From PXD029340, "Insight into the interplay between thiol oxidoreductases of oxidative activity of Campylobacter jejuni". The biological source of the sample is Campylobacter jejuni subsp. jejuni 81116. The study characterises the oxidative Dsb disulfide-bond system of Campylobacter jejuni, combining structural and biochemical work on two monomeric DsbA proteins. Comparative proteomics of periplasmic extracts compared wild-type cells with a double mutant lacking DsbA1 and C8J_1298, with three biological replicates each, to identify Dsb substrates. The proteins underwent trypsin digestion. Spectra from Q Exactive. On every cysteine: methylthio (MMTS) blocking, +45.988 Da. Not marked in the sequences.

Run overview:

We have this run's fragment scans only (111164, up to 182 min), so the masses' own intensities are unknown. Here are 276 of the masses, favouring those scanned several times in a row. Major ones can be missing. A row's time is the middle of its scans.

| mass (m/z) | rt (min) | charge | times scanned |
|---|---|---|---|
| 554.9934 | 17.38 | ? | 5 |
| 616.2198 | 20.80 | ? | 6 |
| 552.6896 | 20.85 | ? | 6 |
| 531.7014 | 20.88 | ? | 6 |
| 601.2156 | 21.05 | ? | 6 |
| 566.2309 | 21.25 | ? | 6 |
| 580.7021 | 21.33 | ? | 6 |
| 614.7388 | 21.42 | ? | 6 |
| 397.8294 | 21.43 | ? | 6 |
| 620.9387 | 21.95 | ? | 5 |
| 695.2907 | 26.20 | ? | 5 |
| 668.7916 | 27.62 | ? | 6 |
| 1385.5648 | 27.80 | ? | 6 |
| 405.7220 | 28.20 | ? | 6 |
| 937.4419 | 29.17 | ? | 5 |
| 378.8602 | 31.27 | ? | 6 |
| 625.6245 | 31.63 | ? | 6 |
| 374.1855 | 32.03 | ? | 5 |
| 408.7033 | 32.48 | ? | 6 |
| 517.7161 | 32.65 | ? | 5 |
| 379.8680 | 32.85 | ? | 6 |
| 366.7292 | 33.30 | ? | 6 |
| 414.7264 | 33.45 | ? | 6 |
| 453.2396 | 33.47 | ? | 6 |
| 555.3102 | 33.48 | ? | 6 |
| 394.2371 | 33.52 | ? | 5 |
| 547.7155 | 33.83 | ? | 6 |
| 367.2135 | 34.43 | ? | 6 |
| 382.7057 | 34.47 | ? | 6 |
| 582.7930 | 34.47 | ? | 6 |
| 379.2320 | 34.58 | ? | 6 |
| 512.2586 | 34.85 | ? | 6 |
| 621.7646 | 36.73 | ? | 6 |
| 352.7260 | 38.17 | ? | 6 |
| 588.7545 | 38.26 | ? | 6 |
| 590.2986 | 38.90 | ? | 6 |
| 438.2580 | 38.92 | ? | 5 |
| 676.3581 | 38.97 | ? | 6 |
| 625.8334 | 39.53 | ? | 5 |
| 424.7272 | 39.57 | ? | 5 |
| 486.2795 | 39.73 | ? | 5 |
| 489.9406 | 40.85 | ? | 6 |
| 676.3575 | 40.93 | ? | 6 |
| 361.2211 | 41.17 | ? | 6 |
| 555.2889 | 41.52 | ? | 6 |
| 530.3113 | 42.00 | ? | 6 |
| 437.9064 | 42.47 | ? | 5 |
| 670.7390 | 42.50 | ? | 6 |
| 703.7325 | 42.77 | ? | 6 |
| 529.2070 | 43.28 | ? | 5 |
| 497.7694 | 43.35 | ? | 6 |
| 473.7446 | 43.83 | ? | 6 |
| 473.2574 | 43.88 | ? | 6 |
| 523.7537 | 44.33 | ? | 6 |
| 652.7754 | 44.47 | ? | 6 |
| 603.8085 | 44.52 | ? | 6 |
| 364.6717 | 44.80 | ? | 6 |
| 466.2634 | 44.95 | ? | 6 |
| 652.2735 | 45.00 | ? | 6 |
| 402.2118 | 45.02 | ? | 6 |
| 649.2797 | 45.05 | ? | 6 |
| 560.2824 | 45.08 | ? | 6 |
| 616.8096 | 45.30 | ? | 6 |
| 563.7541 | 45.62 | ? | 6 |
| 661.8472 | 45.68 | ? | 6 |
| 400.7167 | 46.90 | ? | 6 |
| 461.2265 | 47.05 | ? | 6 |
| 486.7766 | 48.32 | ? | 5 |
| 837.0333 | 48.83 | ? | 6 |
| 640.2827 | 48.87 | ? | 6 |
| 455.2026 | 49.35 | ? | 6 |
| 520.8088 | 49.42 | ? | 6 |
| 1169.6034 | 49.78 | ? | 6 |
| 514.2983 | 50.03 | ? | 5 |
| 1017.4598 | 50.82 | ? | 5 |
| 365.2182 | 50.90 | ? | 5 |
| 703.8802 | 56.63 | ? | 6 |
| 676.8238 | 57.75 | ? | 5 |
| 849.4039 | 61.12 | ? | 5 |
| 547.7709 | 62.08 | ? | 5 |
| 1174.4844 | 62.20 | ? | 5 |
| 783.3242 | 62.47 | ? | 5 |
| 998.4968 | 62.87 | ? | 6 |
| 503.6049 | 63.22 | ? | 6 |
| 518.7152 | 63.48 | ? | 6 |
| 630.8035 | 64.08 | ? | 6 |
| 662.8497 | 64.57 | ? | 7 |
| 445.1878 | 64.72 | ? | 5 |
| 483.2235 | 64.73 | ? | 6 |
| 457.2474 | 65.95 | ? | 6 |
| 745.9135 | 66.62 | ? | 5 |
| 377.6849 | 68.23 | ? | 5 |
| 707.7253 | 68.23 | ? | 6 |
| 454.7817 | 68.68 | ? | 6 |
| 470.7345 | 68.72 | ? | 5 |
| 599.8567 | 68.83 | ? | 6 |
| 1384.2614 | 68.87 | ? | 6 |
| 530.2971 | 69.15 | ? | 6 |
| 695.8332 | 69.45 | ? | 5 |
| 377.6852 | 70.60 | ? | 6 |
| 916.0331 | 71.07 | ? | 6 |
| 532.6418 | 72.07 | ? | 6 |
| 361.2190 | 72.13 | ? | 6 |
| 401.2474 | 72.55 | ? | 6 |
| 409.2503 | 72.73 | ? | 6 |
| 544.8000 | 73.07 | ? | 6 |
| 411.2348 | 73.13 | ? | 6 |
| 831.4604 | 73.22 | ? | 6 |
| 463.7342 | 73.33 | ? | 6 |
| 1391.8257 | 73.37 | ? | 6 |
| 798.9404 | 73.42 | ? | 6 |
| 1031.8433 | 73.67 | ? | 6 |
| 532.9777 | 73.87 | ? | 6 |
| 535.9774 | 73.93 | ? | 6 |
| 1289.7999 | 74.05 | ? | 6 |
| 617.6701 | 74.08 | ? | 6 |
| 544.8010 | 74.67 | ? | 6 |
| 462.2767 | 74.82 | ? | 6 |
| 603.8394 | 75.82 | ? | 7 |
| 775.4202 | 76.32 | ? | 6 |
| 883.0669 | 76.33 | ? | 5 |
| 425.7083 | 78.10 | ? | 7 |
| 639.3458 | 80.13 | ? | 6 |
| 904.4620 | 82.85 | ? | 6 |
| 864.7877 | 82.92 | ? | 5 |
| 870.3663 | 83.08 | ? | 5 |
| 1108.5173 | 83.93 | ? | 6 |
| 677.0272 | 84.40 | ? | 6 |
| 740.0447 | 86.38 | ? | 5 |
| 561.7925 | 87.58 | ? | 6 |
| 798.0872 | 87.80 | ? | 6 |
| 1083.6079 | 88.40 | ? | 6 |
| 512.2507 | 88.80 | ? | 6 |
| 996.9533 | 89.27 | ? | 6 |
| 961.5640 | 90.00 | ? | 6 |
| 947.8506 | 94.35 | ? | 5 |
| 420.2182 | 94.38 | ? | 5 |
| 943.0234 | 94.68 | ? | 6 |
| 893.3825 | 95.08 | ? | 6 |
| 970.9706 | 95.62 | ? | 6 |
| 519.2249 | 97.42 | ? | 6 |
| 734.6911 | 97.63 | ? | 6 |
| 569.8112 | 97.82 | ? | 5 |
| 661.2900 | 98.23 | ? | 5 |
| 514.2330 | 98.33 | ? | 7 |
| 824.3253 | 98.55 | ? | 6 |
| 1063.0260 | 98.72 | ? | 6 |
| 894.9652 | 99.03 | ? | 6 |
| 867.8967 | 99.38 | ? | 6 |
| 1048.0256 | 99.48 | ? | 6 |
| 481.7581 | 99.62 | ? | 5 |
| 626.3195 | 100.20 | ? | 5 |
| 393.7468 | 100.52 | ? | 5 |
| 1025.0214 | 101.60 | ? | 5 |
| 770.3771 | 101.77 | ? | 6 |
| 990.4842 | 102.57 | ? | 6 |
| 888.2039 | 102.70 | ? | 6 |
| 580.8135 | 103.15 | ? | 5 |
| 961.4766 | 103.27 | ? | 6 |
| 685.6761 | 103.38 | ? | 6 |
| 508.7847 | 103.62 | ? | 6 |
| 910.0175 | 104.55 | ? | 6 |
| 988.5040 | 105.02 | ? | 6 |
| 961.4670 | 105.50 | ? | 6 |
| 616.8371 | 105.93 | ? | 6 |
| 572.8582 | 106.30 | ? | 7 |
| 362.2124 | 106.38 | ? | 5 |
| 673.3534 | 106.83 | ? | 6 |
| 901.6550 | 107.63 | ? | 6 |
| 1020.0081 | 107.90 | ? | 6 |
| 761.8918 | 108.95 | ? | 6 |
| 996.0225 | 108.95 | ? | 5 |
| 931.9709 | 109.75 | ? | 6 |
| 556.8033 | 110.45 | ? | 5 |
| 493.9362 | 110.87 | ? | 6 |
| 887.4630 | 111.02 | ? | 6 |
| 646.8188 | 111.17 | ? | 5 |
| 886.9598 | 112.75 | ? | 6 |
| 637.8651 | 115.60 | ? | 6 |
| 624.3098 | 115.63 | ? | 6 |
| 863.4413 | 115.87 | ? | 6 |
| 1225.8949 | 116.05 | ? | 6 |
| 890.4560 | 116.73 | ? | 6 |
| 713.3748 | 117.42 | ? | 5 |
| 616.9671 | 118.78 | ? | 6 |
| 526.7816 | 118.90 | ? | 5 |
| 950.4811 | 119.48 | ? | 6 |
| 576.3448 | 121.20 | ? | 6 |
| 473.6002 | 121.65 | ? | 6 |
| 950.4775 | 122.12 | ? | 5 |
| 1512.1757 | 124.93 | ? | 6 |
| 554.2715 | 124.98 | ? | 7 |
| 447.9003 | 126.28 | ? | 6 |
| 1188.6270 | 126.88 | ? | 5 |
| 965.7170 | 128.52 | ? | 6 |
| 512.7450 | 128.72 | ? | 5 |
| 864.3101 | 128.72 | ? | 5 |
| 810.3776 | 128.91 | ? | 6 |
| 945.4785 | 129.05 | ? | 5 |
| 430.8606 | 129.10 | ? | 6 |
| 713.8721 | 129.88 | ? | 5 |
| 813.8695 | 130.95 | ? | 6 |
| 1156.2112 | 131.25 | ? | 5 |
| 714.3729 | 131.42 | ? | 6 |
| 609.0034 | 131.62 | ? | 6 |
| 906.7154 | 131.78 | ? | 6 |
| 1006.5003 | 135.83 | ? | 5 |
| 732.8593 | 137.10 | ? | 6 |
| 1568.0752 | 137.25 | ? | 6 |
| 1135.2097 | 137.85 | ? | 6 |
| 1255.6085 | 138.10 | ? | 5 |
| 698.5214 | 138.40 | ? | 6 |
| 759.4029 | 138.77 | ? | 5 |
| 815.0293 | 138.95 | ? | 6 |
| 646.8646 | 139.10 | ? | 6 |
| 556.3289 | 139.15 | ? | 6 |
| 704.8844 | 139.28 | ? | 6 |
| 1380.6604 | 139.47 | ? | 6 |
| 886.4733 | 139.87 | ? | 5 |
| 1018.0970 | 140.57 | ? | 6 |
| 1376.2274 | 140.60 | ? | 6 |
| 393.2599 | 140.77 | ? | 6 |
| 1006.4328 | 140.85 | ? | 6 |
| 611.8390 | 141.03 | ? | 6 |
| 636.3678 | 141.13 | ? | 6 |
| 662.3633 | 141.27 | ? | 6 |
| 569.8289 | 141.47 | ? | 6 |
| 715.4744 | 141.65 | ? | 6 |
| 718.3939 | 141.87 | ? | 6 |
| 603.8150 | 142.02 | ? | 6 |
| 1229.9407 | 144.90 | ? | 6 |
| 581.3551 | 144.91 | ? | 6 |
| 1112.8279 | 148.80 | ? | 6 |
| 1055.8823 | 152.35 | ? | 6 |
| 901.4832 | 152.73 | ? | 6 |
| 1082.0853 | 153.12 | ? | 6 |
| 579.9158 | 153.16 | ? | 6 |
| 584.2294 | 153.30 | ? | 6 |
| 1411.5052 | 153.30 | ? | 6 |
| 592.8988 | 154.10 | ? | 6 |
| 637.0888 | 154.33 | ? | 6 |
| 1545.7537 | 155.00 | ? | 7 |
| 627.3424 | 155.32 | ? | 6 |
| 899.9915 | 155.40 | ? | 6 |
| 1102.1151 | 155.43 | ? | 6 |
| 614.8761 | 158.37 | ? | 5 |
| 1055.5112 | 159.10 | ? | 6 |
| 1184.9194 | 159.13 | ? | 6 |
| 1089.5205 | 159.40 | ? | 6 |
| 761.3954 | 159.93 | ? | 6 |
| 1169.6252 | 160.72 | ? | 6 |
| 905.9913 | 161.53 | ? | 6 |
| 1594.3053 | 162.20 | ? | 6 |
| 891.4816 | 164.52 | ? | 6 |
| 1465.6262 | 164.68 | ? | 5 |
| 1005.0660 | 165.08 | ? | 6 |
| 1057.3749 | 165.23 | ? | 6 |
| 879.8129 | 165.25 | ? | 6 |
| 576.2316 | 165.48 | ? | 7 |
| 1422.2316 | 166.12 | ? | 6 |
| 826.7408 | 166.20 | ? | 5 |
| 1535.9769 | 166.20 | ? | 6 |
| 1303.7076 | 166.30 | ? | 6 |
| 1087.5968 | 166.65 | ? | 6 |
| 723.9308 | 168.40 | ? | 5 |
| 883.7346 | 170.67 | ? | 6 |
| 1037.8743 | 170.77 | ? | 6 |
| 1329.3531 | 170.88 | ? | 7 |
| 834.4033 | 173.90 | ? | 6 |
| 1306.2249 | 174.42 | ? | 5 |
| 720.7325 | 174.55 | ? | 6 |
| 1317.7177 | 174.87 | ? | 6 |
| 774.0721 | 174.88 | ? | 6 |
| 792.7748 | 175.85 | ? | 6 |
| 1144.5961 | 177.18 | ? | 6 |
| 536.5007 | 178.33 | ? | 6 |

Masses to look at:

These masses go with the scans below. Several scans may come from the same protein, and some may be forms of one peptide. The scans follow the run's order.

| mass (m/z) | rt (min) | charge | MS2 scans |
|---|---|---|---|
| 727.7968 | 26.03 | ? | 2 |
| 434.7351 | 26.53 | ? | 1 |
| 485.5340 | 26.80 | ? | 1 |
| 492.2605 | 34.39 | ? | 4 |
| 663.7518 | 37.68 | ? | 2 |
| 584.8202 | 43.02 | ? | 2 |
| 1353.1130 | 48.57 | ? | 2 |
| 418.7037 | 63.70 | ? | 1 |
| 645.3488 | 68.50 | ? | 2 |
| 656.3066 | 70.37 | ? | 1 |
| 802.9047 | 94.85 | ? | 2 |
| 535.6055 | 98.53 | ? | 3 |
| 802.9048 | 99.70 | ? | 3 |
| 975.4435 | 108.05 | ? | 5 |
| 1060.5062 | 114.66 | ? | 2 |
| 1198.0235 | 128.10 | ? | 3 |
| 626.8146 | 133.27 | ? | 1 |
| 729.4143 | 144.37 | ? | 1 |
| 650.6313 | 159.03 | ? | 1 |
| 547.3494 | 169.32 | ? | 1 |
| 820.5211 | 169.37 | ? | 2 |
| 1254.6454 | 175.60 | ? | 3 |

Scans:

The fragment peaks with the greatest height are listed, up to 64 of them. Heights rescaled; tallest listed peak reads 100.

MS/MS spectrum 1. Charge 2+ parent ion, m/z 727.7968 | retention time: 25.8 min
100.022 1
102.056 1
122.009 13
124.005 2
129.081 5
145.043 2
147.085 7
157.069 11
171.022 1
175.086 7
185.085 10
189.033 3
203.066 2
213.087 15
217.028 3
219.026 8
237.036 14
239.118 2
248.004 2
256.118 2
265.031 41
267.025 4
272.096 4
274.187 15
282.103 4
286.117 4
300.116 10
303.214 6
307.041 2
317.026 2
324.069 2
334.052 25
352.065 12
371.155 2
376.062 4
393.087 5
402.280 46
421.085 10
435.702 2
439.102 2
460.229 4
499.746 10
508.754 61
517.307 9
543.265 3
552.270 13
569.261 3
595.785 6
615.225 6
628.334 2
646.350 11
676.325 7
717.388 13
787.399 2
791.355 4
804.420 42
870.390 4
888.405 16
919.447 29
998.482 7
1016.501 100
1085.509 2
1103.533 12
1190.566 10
Sequence: CDSSPDSAEDVRK, probability 0.99
Source protein: Alpha-2-HS-glycoprotein (AHSG, P12763, Bos taurus), a common contaminant
Ions assigned:
102.056,imm(E)
122.009,a1
203.066,internal DS
213.087,internal PD
237.036,a2
265.031,b2
303.214,y2
324.069,a3
334.052,b3-H2O
352.065,b3
371.155,internal PDSA
402.280,y3
421.085,b4-H2O
460.229,y8++
499.746,y9-H2O++
508.754,y9++
517.307,y4
543.265,y10-H2O++
552.270,y10++
595.785,y11++
615.225,internal PDSAED
646.350,y5
717.388,y6
787.399,y7-NH3
804.420,y7
919.447,y8
998.482,y9-H2O
1016.501,y9
1103.533,y10
1190.566,y11

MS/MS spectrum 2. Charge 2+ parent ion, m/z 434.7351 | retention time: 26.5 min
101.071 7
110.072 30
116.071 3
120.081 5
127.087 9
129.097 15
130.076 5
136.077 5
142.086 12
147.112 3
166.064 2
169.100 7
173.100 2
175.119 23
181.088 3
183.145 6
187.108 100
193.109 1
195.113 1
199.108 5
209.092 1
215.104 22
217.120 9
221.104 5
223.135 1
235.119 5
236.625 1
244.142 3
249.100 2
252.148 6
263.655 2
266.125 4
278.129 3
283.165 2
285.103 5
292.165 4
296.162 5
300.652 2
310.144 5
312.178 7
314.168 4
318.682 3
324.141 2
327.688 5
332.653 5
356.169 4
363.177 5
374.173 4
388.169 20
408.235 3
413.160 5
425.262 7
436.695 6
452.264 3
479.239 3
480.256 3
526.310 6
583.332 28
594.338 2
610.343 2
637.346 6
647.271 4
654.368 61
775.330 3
Sequence: DVAGTLHR, probability 0.99
Source protein: Chemotaxis protein (FZK63_03060, A0A5Y8W283)
Ions assigned:
110.072,imm(H)
175.119,y1
187.108,a2
215.104,b2
263.655,y4++
283.165,y5-H2O++
312.178,y2
318.682,y6-H2O++
327.688,y6++
408.235,y3-NH3
425.262,y3
526.310,y4
583.332,y5
637.346,y6-NH3
654.368,y6

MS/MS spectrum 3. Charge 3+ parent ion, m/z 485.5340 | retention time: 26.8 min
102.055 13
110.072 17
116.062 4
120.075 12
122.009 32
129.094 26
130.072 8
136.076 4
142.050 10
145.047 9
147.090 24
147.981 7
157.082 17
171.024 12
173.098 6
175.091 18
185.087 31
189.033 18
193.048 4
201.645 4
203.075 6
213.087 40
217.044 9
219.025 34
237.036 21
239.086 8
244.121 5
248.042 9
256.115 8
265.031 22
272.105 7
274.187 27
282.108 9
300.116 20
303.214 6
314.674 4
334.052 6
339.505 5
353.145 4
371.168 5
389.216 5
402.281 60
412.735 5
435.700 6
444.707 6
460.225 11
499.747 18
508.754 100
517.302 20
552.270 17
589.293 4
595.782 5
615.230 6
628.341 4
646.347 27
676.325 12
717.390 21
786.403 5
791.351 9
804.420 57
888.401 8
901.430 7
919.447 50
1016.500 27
Same neutral mass as scan 1, at another charge. The peaks in common include scan 1's y6, y7, y8, y8++, y9, y9++, y10++ and y11++.
Sequence: CDSSPDSAEDVRK, probability 0.99
Source protein: Alpha-2-HS-glycoprotein (AHSG, P12763, Bos taurus), a common contaminant
Ions assigned:
102.055,imm(E)
122.009,a1
201.645,y3++
213.087,internal PD
237.036,a2
265.031,b2
303.214,y2
314.674,y5-H2O++
334.052,b3-H2O
402.281,y3
460.225,y8++
499.747,y9-H2O++
508.754,y9++
552.270,y10++
595.782,y11++
628.341,y5-H2O
646.347,y5
717.390,y6
786.403,y7-H2O
804.420,y7
901.430,y8-H2O
919.447,y8
1016.500,y9

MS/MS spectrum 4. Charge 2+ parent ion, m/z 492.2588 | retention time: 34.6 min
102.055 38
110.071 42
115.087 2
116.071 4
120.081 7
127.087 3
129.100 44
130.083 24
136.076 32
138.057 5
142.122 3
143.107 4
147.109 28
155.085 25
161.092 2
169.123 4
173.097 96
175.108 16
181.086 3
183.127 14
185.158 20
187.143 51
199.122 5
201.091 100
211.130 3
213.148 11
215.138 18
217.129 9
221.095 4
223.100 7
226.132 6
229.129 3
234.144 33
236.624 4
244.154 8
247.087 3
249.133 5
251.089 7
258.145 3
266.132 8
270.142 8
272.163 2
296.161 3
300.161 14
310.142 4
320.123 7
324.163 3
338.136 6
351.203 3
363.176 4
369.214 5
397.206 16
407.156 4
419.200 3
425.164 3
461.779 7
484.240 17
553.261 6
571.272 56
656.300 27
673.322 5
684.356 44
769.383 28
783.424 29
Sequence: AEVISSYSK, probability 0.90
Source protein: Chemotaxis protein (FZK63_03060, A0A5Y8W283)
Ions assigned:
102.055,imm(E)
136.076,imm(Y)
201.091,b2
234.144,y2
272.163,a3
320.123,internal SSY-H2O
338.136,internal SSY
397.206,y3
425.164,internal SSYS
484.240,y4
553.261,y5-H2O
571.272,y5
684.356,y6
783.424,y7

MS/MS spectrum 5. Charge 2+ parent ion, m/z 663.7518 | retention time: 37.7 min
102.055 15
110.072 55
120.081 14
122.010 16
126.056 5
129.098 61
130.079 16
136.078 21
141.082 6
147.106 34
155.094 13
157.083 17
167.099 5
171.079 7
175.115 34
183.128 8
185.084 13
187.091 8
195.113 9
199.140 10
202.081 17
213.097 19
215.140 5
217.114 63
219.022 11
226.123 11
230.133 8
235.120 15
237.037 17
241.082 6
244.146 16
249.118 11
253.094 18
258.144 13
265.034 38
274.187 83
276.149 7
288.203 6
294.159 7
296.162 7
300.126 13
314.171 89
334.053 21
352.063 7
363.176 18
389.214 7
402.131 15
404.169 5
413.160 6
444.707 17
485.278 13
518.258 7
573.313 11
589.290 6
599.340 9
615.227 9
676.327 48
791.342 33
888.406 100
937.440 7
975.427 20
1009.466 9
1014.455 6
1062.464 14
Compared with scan 1, the neutral mass is about 128.09 Da lighter. The peaks in common include scan 1's b2 and b3. Moved by the same mass: scan 1's y3 to 274.187 (y2 here), y4 to 389.214 (y3 here), y5 to 518.258 (y4 here), y6 to 589.290 (y5 here), y7 to 676.327 (y6 here).
Sequence: CDSSPDSAEDVR, probability 0.99
Source protein: Alpha-2-HS-glycoprotein (AHSG, P12763, Bos taurus), a common contaminant
Ions assigned:
102.055,imm(E)
122.010,a1
237.037,a2
265.034,b2
274.187,y2
334.053,b3-H2O
352.063,b3
389.214,y3
444.707,y8++
518.258,y4
589.290,y5
615.227,internal PDSAED
676.327,y6
888.406,y8
1062.464,y10

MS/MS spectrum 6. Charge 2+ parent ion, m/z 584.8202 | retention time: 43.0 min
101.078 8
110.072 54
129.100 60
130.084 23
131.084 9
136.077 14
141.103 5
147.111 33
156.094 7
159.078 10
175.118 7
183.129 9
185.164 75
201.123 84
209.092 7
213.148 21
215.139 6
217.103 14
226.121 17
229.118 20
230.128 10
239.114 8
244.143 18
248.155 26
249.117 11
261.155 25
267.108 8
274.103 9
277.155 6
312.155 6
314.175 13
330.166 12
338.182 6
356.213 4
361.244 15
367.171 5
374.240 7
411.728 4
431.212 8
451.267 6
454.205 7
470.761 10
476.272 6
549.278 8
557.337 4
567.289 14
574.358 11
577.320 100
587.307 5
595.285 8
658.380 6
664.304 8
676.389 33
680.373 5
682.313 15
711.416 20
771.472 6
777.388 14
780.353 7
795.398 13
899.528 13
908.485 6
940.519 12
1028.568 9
Sequence: DITQHSIINK, probability 0.99
Source protein: Chemotaxis protein (FZK63_03060, A0A5Y8W283)
Ions assigned:
110.072,imm(H)
129.100,y1-H2O
147.111,y1
201.123,a2
229.118,b2
261.155,y2
312.155,b3-H2O
330.166,b3
338.182,internal HSI
356.213,y6++
367.171,internal TQH
374.240,y3
411.728,y7-NH3++
451.267,internal HSII
454.205,internal TQHS
470.761,y8++
557.337,y5-NH3
567.289,a5
574.358,y5
595.285,b5
664.304,b6-H2O
682.313,b6
711.416,y6
777.388,b7-H2O
795.398,b7
908.485,b8
940.519,y8

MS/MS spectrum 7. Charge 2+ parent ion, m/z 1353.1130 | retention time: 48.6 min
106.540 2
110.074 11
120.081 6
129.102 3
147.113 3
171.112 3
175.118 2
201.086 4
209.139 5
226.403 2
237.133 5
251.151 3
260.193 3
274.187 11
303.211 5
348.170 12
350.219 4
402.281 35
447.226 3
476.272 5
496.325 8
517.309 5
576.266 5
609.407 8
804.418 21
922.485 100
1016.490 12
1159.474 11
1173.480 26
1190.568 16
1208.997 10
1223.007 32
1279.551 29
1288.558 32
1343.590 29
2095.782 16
Compared with scan 3, this peptide measures about 1250.63 Da heavier. Shared peaks include scan 3's y2, y3, y7 and y9.
Sequence: QDGQFSVLFTKCDSSPDSAEDVRK, probability 0.90
Source protein: Alpha-2-HS-glycoprotein (AHSG, P12763, Bos taurus), a common contaminant
Ions assigned:
120.081,imm(F)
129.102,y1-H2O
147.113,y1
303.211,y2
402.281,y3
517.309,y4
804.418,y7
1016.490,y9
1190.568,y11
1288.558,y12-NH3

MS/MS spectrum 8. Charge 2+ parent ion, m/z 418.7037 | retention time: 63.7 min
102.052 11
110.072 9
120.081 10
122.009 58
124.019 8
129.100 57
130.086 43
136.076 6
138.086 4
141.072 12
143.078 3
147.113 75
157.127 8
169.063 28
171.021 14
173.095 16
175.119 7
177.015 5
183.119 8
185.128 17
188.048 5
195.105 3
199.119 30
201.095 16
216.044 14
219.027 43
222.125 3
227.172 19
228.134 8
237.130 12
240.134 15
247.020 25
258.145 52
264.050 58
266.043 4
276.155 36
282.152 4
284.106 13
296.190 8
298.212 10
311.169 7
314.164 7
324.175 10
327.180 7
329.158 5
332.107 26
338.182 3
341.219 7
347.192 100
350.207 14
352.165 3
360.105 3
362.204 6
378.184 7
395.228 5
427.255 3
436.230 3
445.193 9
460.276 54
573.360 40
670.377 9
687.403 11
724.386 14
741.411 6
Sequence: CNLLAEK, probability 0.99
Source protein: Alpha-2-HS-glycoprotein (AHSG, P12763, Bos taurus), a common contaminant
Ions assigned:
122.009,a1
130.086,y1-NH3
147.113,y1
185.128,internal LA
222.125,y4-NH3++
228.134,internal NL
247.020,b2-NH3
258.145,y2-H2O
264.050,b2
276.155,y2
298.212,internal LLA
341.219,internal NLL
347.192,y3
360.105,b3-NH3
427.255,internal LLAE
460.276,y4
573.360,y5
670.377,y6-NH3
687.403,y6

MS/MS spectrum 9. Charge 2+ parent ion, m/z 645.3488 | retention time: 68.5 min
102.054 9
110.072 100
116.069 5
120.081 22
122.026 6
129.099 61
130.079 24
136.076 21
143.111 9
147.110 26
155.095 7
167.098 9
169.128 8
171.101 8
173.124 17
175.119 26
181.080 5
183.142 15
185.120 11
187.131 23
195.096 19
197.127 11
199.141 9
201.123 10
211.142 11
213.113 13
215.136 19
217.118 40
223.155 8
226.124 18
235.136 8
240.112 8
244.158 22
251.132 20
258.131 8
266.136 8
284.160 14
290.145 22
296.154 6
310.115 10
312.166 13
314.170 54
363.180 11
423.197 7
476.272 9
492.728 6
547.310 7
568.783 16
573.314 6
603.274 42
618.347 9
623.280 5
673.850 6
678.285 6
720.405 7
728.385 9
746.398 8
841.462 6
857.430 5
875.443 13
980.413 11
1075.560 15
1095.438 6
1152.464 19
Sequence: ITSLEQAALESK, probability 0.99
Source protein: Chemotaxis protein (FZK63_03060, A0A5Y8W283)
Ions assigned:
102.054,imm(E)
197.127,b2-H2O
215.136,b2
217.118,y2-NH3
284.160,b3-H2O
476.272,y4
547.310,y5
618.347,y6
728.385,y7-H2O
746.398,y7
857.430,y8-H2O
875.443,y8
1075.560,y10

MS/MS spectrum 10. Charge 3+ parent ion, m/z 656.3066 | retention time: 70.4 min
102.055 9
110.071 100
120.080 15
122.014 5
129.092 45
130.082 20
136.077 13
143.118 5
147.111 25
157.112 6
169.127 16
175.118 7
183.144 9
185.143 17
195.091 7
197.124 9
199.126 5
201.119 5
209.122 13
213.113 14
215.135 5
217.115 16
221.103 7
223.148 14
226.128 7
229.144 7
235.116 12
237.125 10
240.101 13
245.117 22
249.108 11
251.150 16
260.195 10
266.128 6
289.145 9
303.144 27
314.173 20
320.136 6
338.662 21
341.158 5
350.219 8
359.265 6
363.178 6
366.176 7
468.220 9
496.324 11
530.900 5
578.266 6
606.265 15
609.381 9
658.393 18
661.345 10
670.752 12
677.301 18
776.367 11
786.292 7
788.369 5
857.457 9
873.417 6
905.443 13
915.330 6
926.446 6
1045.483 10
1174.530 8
Sequence: QQTQHAVEGDCDIHVLK, probability 0.90
Source protein: Alpha-2-HS-glycoprotein (AHSG, P12763, Bos taurus), a common contaminant
Ions assigned:
102.055,imm(E)
110.071,imm(H)
147.111,y1
240.101,b2-NH3
260.195,y2
303.144,b5-H2O++
338.662,b6-H2O++
350.219,internal IHV
359.265,y3
366.176,internal DIH
468.220,b4-H2O
496.324,y4
606.265,b5-NH3
670.752,b12-H2O++
677.301,b6-NH3
776.367,b7-NH3
873.417,y7
1045.483,y9
1174.530,y10

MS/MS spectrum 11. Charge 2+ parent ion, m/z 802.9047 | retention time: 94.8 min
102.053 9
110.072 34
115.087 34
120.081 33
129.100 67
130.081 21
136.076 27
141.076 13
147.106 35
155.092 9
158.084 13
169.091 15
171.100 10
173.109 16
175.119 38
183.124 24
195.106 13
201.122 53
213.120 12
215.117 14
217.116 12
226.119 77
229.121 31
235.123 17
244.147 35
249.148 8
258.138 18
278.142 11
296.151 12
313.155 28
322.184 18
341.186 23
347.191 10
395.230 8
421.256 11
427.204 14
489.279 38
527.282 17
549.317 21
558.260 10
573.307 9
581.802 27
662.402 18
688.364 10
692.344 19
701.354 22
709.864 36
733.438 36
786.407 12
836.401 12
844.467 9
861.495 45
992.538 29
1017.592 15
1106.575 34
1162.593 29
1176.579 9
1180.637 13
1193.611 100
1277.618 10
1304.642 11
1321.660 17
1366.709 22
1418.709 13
Sequence: ANPQSNMQALQVFR selected as M+1, probability 0.90
Ions assigned:
120.081,imm(F)
175.119,y1
322.184,y2
421.256,y3
549.317,y4
662.402,y5
701.354,y12-NH3++
709.864,y12++
733.438,y6
844.467,y7-NH3
861.495,y7
992.538,y8
1106.575,y9
1176.579,y10-NH3
1193.611,y10
1304.642,y11-NH3
1321.660,y11
1418.709,y12

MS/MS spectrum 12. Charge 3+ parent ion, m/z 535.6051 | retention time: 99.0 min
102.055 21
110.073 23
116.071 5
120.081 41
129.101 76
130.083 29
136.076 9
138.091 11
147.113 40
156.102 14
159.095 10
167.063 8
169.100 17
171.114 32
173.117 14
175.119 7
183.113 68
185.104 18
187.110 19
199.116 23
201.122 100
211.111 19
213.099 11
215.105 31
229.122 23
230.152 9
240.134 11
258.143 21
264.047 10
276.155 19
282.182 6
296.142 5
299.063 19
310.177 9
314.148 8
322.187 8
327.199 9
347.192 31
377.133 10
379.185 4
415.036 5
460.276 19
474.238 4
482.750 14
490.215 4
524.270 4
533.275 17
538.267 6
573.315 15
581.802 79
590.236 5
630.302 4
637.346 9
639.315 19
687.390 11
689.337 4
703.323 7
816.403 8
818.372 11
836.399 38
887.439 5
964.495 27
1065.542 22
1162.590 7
Compared with scan 8, the neutral mass is about 768.40 Da heavier. The peaks in common include scan 8's y1, y2, y3 and y4.
Sequence: EVVDPTKCNLLAEK, probability 0.99
Source protein: Alpha-2-HS-glycoprotein (AHSG, P12763, Bos taurus), a common contaminant
Ions assigned:
102.055,a1
129.101,y1-H2O
147.113,y1
201.122,a2
258.143,y2-H2O
264.047,internal CN
276.155,y2
310.177,b3-H2O
347.192,y3
377.133,internal CNL
460.276,y4
474.238,y8-NH3++
482.750,y8++
490.215,internal CNLL
524.270,y9-H2O++
533.275,y9++
581.802,y10++
639.315,y11++
703.323,internal PTKCNL
836.399,y7
964.495,y8
1065.542,y9
1162.590,y10

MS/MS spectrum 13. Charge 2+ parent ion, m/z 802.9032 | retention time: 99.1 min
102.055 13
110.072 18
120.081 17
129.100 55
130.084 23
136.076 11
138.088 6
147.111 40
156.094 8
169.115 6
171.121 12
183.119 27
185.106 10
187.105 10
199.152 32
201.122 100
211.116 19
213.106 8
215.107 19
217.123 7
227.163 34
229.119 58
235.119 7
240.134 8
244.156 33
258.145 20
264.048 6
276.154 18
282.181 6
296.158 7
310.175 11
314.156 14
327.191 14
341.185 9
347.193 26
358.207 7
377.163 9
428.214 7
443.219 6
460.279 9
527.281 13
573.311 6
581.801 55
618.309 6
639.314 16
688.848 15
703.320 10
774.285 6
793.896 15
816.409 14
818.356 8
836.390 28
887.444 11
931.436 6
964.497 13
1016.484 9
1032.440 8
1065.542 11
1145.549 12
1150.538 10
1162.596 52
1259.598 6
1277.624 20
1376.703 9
The same neutral mass as scan 12, in a different charge state and at about the same time. Shared peaks include that scan's y3, y4, y7, y8, y9, y10, y10++ and y11++.
Sequence: EVVDPTKCNLLAEK, probability 0.99
Source protein: Alpha-2-HS-glycoprotein (AHSG, P12763, Bos taurus), a common contaminant
Ions assigned:
102.055,a1
130.084,y1-NH3
147.111,y1
201.122,a2
229.119,b2
258.145,y2-H2O
264.048,internal CN
276.154,y2
310.175,b3-H2O
347.193,y3
443.219,b4
460.279,y4
581.801,y10++
639.314,y11++
688.848,y12++
793.896,parent-H2O++
836.390,y7
964.497,y8
1032.440,b9
1065.542,y9
1145.549,b10
1162.596,y10
1259.598,y11-H2O
1277.624,y11
1376.703,y12

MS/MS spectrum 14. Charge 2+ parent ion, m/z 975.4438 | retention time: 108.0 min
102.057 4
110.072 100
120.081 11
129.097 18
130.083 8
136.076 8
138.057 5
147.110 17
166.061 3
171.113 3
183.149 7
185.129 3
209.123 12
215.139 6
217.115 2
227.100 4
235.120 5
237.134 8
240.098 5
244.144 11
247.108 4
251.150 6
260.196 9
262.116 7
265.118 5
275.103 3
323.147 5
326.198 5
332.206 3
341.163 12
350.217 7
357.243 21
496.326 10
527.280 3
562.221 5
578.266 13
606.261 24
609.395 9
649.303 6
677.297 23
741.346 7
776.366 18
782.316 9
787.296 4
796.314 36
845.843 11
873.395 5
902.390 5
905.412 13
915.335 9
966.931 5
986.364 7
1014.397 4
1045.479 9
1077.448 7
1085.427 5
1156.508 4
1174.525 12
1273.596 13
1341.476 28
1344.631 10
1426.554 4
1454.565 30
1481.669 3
Relative to scan 10, this peptide measures about 17.02 Da lighter. The peaks in common include scan 10's y1, y2, y4, y9 and y10.
Sequence: (pyro)-QQTQHAVEGDCDIHVLK, probability 0.99
Source protein: Alpha-2-HS-glycoprotein (AHSG, P12763, Bos taurus), a common contaminant
Ions assigned:
110.072,imm(H)
147.110,y1
171.113,internal AV
237.134,internal HV
240.098,b2
251.150,internal IH
260.196,y2
350.217,internal IHV
496.326,y4
578.266,a5
606.261,b5
649.303,a6
677.297,b6
741.346,y13++
776.366,b7
787.296,b14-H2O++
796.314,b14++
845.843,b15++
902.390,b16++
905.412,b8
966.931,parent-NH3++
1045.479,y9
1077.448,b10
1156.508,y10-H2O
1174.525,y10
1273.596,y11
1341.476,b12
1344.631,y12
1454.565,b13
1481.669,y13

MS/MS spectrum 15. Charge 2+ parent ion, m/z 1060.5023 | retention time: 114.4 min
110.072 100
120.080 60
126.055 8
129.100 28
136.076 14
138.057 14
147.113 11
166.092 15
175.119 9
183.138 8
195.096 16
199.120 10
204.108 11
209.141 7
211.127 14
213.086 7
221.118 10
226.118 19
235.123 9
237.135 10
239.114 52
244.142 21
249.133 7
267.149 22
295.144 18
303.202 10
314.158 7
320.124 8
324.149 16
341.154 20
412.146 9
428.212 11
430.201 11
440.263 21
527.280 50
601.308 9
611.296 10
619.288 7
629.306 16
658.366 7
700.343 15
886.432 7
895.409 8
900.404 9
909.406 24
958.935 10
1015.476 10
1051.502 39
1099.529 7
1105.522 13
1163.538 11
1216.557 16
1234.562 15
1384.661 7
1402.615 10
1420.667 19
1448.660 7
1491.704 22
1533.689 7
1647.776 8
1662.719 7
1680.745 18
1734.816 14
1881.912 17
Sequence: HTFSGVASVESSSGEAFHVGK, probability 0.99
Source protein: Alpha-2-HS-glycoprotein (AHSG, P12763, Bos taurus), a common contaminant
Ions assigned:
110.072,imm(H)
120.080,imm(F)
147.113,y1
209.141,internal HV-CO
237.135,internal HV
239.114,b2
303.202,y3
440.263,y4
601.308,a6
611.296,b6-H2O
629.306,b6
658.366,y6
700.343,b7
886.432,b9
900.404,b18-H2O++
909.406,b18++
958.935,b19++
1015.476,b10
1051.502,parent-H2O++
1105.522,y11
1216.557,y12-H2O
1234.562,y12
1420.667,y14
1491.704,y15
1533.689,b16
1647.776,y17
1662.719,b17-H2O
1680.745,b17
1734.816,y18
1881.912,y19

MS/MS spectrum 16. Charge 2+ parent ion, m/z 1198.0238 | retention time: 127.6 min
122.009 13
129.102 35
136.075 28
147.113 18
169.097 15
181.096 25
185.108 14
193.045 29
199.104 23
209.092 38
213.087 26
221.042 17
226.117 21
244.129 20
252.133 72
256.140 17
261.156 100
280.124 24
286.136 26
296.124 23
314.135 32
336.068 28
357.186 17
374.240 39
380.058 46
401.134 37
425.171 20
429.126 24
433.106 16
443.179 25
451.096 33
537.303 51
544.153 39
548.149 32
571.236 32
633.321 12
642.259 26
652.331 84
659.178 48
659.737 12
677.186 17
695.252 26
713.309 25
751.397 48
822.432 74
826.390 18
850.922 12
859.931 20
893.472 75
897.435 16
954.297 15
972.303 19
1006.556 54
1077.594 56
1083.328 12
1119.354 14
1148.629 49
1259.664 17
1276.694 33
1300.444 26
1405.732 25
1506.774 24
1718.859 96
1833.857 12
Sequence: EPACDDPDTEQAALAAVDYINK, probability 0.99
Source protein: Alpha-2-HS-glycoprotein (AHSG, P12763, Bos taurus), a common contaminant
Ions assigned:
129.102,y1-H2O
136.075,imm(Y)
147.113,y1
169.097,internal PA
193.045,internal AC-CO
209.092,b2-H2O
213.087,internal DP
221.042,internal AC
244.129,y2-NH3
261.156,y2
296.124,internal PDT-H2O
314.135,internal PDT
336.068,internal ACD
374.240,y3
380.058,internal CDD
429.126,b4-H2O
443.179,internal PDTE
451.096,internal ACDD
537.303,y4
544.153,b5-H2O
548.149,internal PACDD
571.236,internal PDTEQ
652.331,y5
659.178,b6-H2O
677.186,b6
751.397,y6
822.432,y7
850.922,y16-H2O++
859.931,y16++
893.472,y8
972.303,b9-H2O
1006.556,y9
1077.594,y10
1119.354,b10
1148.629,y11
1259.664,y12-NH3
1276.694,y12
1300.444,b12-H2O
1405.732,y13
1506.774,y14
1718.859,y16

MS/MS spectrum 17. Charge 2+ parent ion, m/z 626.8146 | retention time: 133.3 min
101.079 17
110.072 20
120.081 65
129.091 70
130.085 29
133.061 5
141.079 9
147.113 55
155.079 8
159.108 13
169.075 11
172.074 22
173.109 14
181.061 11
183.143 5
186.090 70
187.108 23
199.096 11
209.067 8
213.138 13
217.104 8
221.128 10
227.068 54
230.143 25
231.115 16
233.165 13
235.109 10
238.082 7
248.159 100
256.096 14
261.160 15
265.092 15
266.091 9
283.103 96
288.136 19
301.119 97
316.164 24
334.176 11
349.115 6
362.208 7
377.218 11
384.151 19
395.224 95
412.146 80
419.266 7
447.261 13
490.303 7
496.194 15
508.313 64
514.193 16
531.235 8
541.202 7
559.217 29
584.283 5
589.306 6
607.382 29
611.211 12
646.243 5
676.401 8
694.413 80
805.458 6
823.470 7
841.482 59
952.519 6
Sequence: (pyro)-QDGQFSVLFTK, probability 0.99
Source protein: Alpha-2-HS-glycoprotein (AHSG, P12763, Bos taurus), a common contaminant
Ions assigned:
120.081,imm(F)
130.085,y1-NH3
147.113,y1
187.108,internal SV
227.068,b2
233.165,internal LF-CO
235.109,internal FS
248.159,y2
256.096,a3
261.160,internal LF
316.164,internal FSV-H2O
334.176,internal FSV
362.208,internal LFT
377.218,y3-H2O
384.151,a4
395.224,y3
412.146,b4
447.261,internal FSVL
490.303,y4-H2O
508.313,y4
541.202,b5-H2O
559.217,b5
607.382,y5
646.243,b6
676.401,y6-H2O
694.413,y6
823.470,y7-H2O
841.482,y7
952.519,y8-NH3

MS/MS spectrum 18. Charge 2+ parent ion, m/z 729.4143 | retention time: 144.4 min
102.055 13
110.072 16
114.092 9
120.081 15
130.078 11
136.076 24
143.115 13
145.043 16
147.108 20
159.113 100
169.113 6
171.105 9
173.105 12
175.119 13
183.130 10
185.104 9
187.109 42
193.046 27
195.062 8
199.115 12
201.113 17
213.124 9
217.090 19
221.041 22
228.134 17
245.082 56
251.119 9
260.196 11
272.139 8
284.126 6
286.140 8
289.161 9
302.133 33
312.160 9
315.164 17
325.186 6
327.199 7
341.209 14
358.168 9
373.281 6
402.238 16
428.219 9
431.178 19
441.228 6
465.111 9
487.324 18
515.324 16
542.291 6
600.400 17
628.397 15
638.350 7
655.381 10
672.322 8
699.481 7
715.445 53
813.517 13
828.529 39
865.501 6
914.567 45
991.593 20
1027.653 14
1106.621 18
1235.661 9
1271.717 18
Sequence: SVDEITNVINLIK, probability 0.99
Source protein: Chemotaxis protein (FZK63_03060, A0A5Y8W283)
Ions assigned:
102.055,imm(E)
159.113,a2
187.109,b2
260.196,y2
284.126,b3-H2O
302.133,b3
315.164,internal TNV
373.281,y3
431.178,b4
487.324,y4
600.400,y5
699.481,y6
813.517,y7
914.567,y8
1027.653,y9
1271.717,y11

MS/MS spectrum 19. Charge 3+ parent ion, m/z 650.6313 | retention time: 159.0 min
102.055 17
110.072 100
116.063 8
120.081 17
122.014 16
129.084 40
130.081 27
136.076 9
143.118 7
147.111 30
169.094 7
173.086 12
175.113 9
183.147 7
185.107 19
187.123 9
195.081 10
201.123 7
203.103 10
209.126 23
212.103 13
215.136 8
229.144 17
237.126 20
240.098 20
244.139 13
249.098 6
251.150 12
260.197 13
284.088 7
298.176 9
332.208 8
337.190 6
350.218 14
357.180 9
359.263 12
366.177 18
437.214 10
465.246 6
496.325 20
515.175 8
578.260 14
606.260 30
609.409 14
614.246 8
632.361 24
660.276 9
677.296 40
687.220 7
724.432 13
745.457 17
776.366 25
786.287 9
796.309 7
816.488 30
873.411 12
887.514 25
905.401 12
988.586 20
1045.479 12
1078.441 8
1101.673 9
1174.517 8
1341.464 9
The same neutral mass as scan 14, at another charge, but 51 min later. Recurring here: that scan's b8, b12, b14++, y1, y2, y4, y9 and y10.
Sequence: (pyro)-QQTQHAVEGDCDIHVLK, probability 0.99
Source protein: Alpha-2-HS-glycoprotein (AHSG, P12763, Bos taurus), a common contaminant
Ions assigned:
102.055,imm(E)
110.072,imm(H)
147.111,y1
212.103,a2
240.098,b2
260.197,y2
350.218,internal IHV
359.263,y3
366.177,internal DIH
437.214,y7++
465.246,internal DIHV
496.325,y4
515.175,internal CDIH
606.260,b5
609.409,y5
660.276,b6-NH3
677.296,b6
724.432,y6
776.366,b7
796.309,b14++
873.411,y7
905.401,b8
1045.479,y9
1174.517,y10
1341.464,b12

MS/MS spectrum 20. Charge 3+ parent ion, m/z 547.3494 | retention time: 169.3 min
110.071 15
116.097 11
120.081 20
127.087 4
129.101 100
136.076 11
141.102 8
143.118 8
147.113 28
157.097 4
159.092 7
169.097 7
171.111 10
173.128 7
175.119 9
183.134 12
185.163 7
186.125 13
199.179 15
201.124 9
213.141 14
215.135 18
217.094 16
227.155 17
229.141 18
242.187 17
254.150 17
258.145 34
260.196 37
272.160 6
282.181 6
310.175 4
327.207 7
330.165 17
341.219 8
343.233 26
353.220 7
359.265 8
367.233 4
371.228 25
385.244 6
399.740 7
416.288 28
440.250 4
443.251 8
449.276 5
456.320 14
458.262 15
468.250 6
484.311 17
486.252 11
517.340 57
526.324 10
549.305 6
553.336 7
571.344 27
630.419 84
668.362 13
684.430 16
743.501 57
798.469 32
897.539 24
Sequence: LKTDLLNVLLTGVLK, probability 0.99
Source protein: Chemotaxis protein (FZK63_03060, A0A5Y8W283)
Ions assigned:
129.101,y1-H2O
147.113,y1
157.097,internal GV
242.187,b2
254.150,internal LTG-H2O
258.145,internal TGV
260.196,y2
272.160,internal LTG
330.165,internal TDL
341.219,internal LLN
343.233,b3
359.265,y3
371.228,internal LTGV
385.244,internal LLTG
399.740,b7++
416.288,y4
440.250,b4-H2O
443.251,internal TDLL
449.276,b8++
458.262,b4
517.340,y5
553.336,b5-H2O
571.344,b5
630.419,y6
684.430,b6
743.501,y7
798.469,b7
897.539,b8

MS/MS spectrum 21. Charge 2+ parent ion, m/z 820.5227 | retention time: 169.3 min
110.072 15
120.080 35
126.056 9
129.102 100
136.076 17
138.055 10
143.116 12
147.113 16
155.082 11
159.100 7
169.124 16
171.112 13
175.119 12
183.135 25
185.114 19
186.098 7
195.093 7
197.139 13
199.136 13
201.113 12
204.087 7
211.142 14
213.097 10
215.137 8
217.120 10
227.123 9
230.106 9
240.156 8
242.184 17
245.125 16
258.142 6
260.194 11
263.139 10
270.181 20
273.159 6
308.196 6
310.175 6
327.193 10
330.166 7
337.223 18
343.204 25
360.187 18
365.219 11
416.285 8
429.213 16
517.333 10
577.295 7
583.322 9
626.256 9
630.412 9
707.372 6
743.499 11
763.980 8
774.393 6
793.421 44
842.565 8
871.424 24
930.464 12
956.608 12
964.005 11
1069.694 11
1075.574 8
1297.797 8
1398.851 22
The same neutral mass as scan 20, at another charge and at about the same time. The peaks in common include that scan's b2, y1, y2, y4, y5, y6 and y7.
Sequence: LKTDLLNVLLTGVLK, probability 0.99
Source protein: Chemotaxis protein (FZK63_03060, A0A5Y8W283)
Ions assigned:
129.102,y1-H2O
147.113,y1
242.184,b2
260.194,y2
416.285,y4
517.333,y5
630.412,y6
743.499,y7
763.980,y14++
842.565,y8
956.608,y9
1069.694,y10
1297.797,y12
1398.851,y13

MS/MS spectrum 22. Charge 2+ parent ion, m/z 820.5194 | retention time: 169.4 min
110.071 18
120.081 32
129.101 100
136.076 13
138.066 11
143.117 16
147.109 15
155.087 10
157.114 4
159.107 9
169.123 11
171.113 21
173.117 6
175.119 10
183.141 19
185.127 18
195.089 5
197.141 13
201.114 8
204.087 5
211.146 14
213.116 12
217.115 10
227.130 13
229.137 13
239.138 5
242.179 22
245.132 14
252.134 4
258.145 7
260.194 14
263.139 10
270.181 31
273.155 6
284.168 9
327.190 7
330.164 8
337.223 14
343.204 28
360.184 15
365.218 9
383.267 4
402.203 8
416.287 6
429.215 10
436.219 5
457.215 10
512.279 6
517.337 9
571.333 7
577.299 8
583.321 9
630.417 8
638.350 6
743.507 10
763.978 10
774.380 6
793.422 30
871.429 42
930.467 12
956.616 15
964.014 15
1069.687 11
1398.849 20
Same neutral mass as scan 20, in a different charge state and at about the same time. Recurring here: that scan's y2, y4, y5, y6 and y7.
Sequence: LKTDLLNVLLTGVLK, probability 0.90
Source protein: Chemotaxis protein (FZK63_03060, A0A5Y8W283)
Ions assigned:
129.101,y1-H2O
260.194,y2
416.287,y4
517.337,y5
630.417,y6
743.507,y7
763.978,y14++
956.616,y9
1069.687,y10
1398.849,y13

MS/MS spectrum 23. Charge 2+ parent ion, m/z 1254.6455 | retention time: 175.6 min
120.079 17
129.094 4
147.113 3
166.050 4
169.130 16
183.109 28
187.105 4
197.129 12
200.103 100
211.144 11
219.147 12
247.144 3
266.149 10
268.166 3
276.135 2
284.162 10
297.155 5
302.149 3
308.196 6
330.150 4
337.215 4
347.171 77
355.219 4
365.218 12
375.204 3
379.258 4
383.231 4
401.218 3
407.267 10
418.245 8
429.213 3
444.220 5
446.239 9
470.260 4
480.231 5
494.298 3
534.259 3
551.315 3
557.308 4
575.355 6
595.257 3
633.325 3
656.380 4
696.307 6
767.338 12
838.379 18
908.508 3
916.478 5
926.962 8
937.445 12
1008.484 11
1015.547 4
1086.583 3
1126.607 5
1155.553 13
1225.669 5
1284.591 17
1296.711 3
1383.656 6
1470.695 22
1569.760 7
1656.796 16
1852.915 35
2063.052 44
Sequence: AQFVPLPVSVSVEFAVAATDCIAK, probability 0.99
Source protein: Alpha-2-HS-glycoprotein (AHSG, P12763, Bos taurus), a common contaminant
Ions assigned:
120.079,imm(F)
147.113,y1
197.129,internal VP
200.103,b2
211.144,internal PL
219.147,internal FV-CO
247.144,internal FV
266.149,internal PVS-H2O
276.135,internal QF
284.162,internal PVS
308.196,internal PLP
347.171,b3
375.204,internal QFV
383.231,internal PVSV
407.267,internal VPLP
418.245,a4
429.213,b4-NH3
446.239,b4
470.260,internal PVSVS
480.231,y4
494.298,internal PLPVS
595.257,y5
656.380,b6
696.307,y6
767.338,y7
838.379,y8
926.962,y18++
937.445,y9
1008.484,y10
1155.553,y11
1284.591,y12
1383.656,y13
1470.695,y14
1569.760,y15
1656.796,y16
1852.915,y18
2063.052,y20

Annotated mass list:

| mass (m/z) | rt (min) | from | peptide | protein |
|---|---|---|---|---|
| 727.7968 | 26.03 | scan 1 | CDSSPDSAEDVRK | AHSG of Bos taurus, a contaminant |
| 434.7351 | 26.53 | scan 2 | DVAGTLHR | Chemotaxis protein (A0A5Y8W283) |
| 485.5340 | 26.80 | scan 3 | CDSSPDSAEDVRK | AHSG of Bos taurus, a contaminant |
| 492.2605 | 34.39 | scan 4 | AEVISSYSK | Chemotaxis protein (A0A5Y8W283) |
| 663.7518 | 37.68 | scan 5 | CDSSPDSAEDVR | AHSG of Bos taurus, a contaminant |
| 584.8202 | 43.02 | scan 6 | DITQHSIINK | Chemotaxis protein (A0A5Y8W283) |
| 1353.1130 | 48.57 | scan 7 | QDGQFSVLFTKCDSSPDSAEDVRK | AHSG of Bos taurus, a contaminant |
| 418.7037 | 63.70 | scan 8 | CNLLAEK | AHSG of Bos taurus, a contaminant |
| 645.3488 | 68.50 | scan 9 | ITSLEQAALESK | Chemotaxis protein (A0A5Y8W283) |
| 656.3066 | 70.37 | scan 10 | QQTQHAVEGDCDIHVLK | AHSG of Bos taurus, a contaminant |
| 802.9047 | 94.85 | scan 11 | ANPQSNMQALQVFR selected as M+1 | - |
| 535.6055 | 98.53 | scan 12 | EVVDPTKCNLLAEK | AHSG of Bos taurus, a contaminant |
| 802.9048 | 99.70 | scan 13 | EVVDPTKCNLLAEK | AHSG of Bos taurus, a contaminant |
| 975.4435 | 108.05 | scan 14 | (pyro)-QQTQHAVEGDCDIHVLK | AHSG of Bos taurus, a contaminant |
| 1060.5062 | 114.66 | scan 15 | HTFSGVASVESSSGEAFHVGK | AHSG of Bos taurus, a contaminant |
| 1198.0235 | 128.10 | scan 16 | EPACDDPDTEQAALAAVDYINK | AHSG of Bos taurus, a contaminant |
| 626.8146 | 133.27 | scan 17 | (pyro)-QDGQFSVLFTK | AHSG of Bos taurus, a contaminant |
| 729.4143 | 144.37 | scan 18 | SVDEITNVINLIK | Chemotaxis protein (A0A5Y8W283) |
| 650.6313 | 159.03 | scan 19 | (pyro)-QQTQHAVEGDCDIHVLK | AHSG of Bos taurus, a contaminant |
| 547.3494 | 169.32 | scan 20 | LKTDLLNVLLTGVLK | Chemotaxis protein (A0A5Y8W283) |
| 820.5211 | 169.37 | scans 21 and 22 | LKTDLLNVLLTGVLK | Chemotaxis protein (A0A5Y8W283) |
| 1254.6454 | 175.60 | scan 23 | AQFVPLPVSVSVEFAVAATDCIAK | AHSG of Bos taurus, a contaminant |

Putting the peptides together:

- Scans 1, 3, 5, 7, 8, 10, 12, 13, 14, 15, 16, 17, 19 and 23: 10 peptides of Alpha-2-HS-glycoprotein (AHSG, P12763, Bos taurus), a common contaminant. These scans cover residues 29-50, 104-144, 188-225 and 313-333 of its 359 residues.
- Scans 2, 4, 6, 9, 18, 20, 21 and 22: 6 peptides of Chemotaxis protein (FZK63_03060, A0A5Y8W283). These scans cover residues 39-65, 81-89, 121-141 and 332-341 of its 365 residues.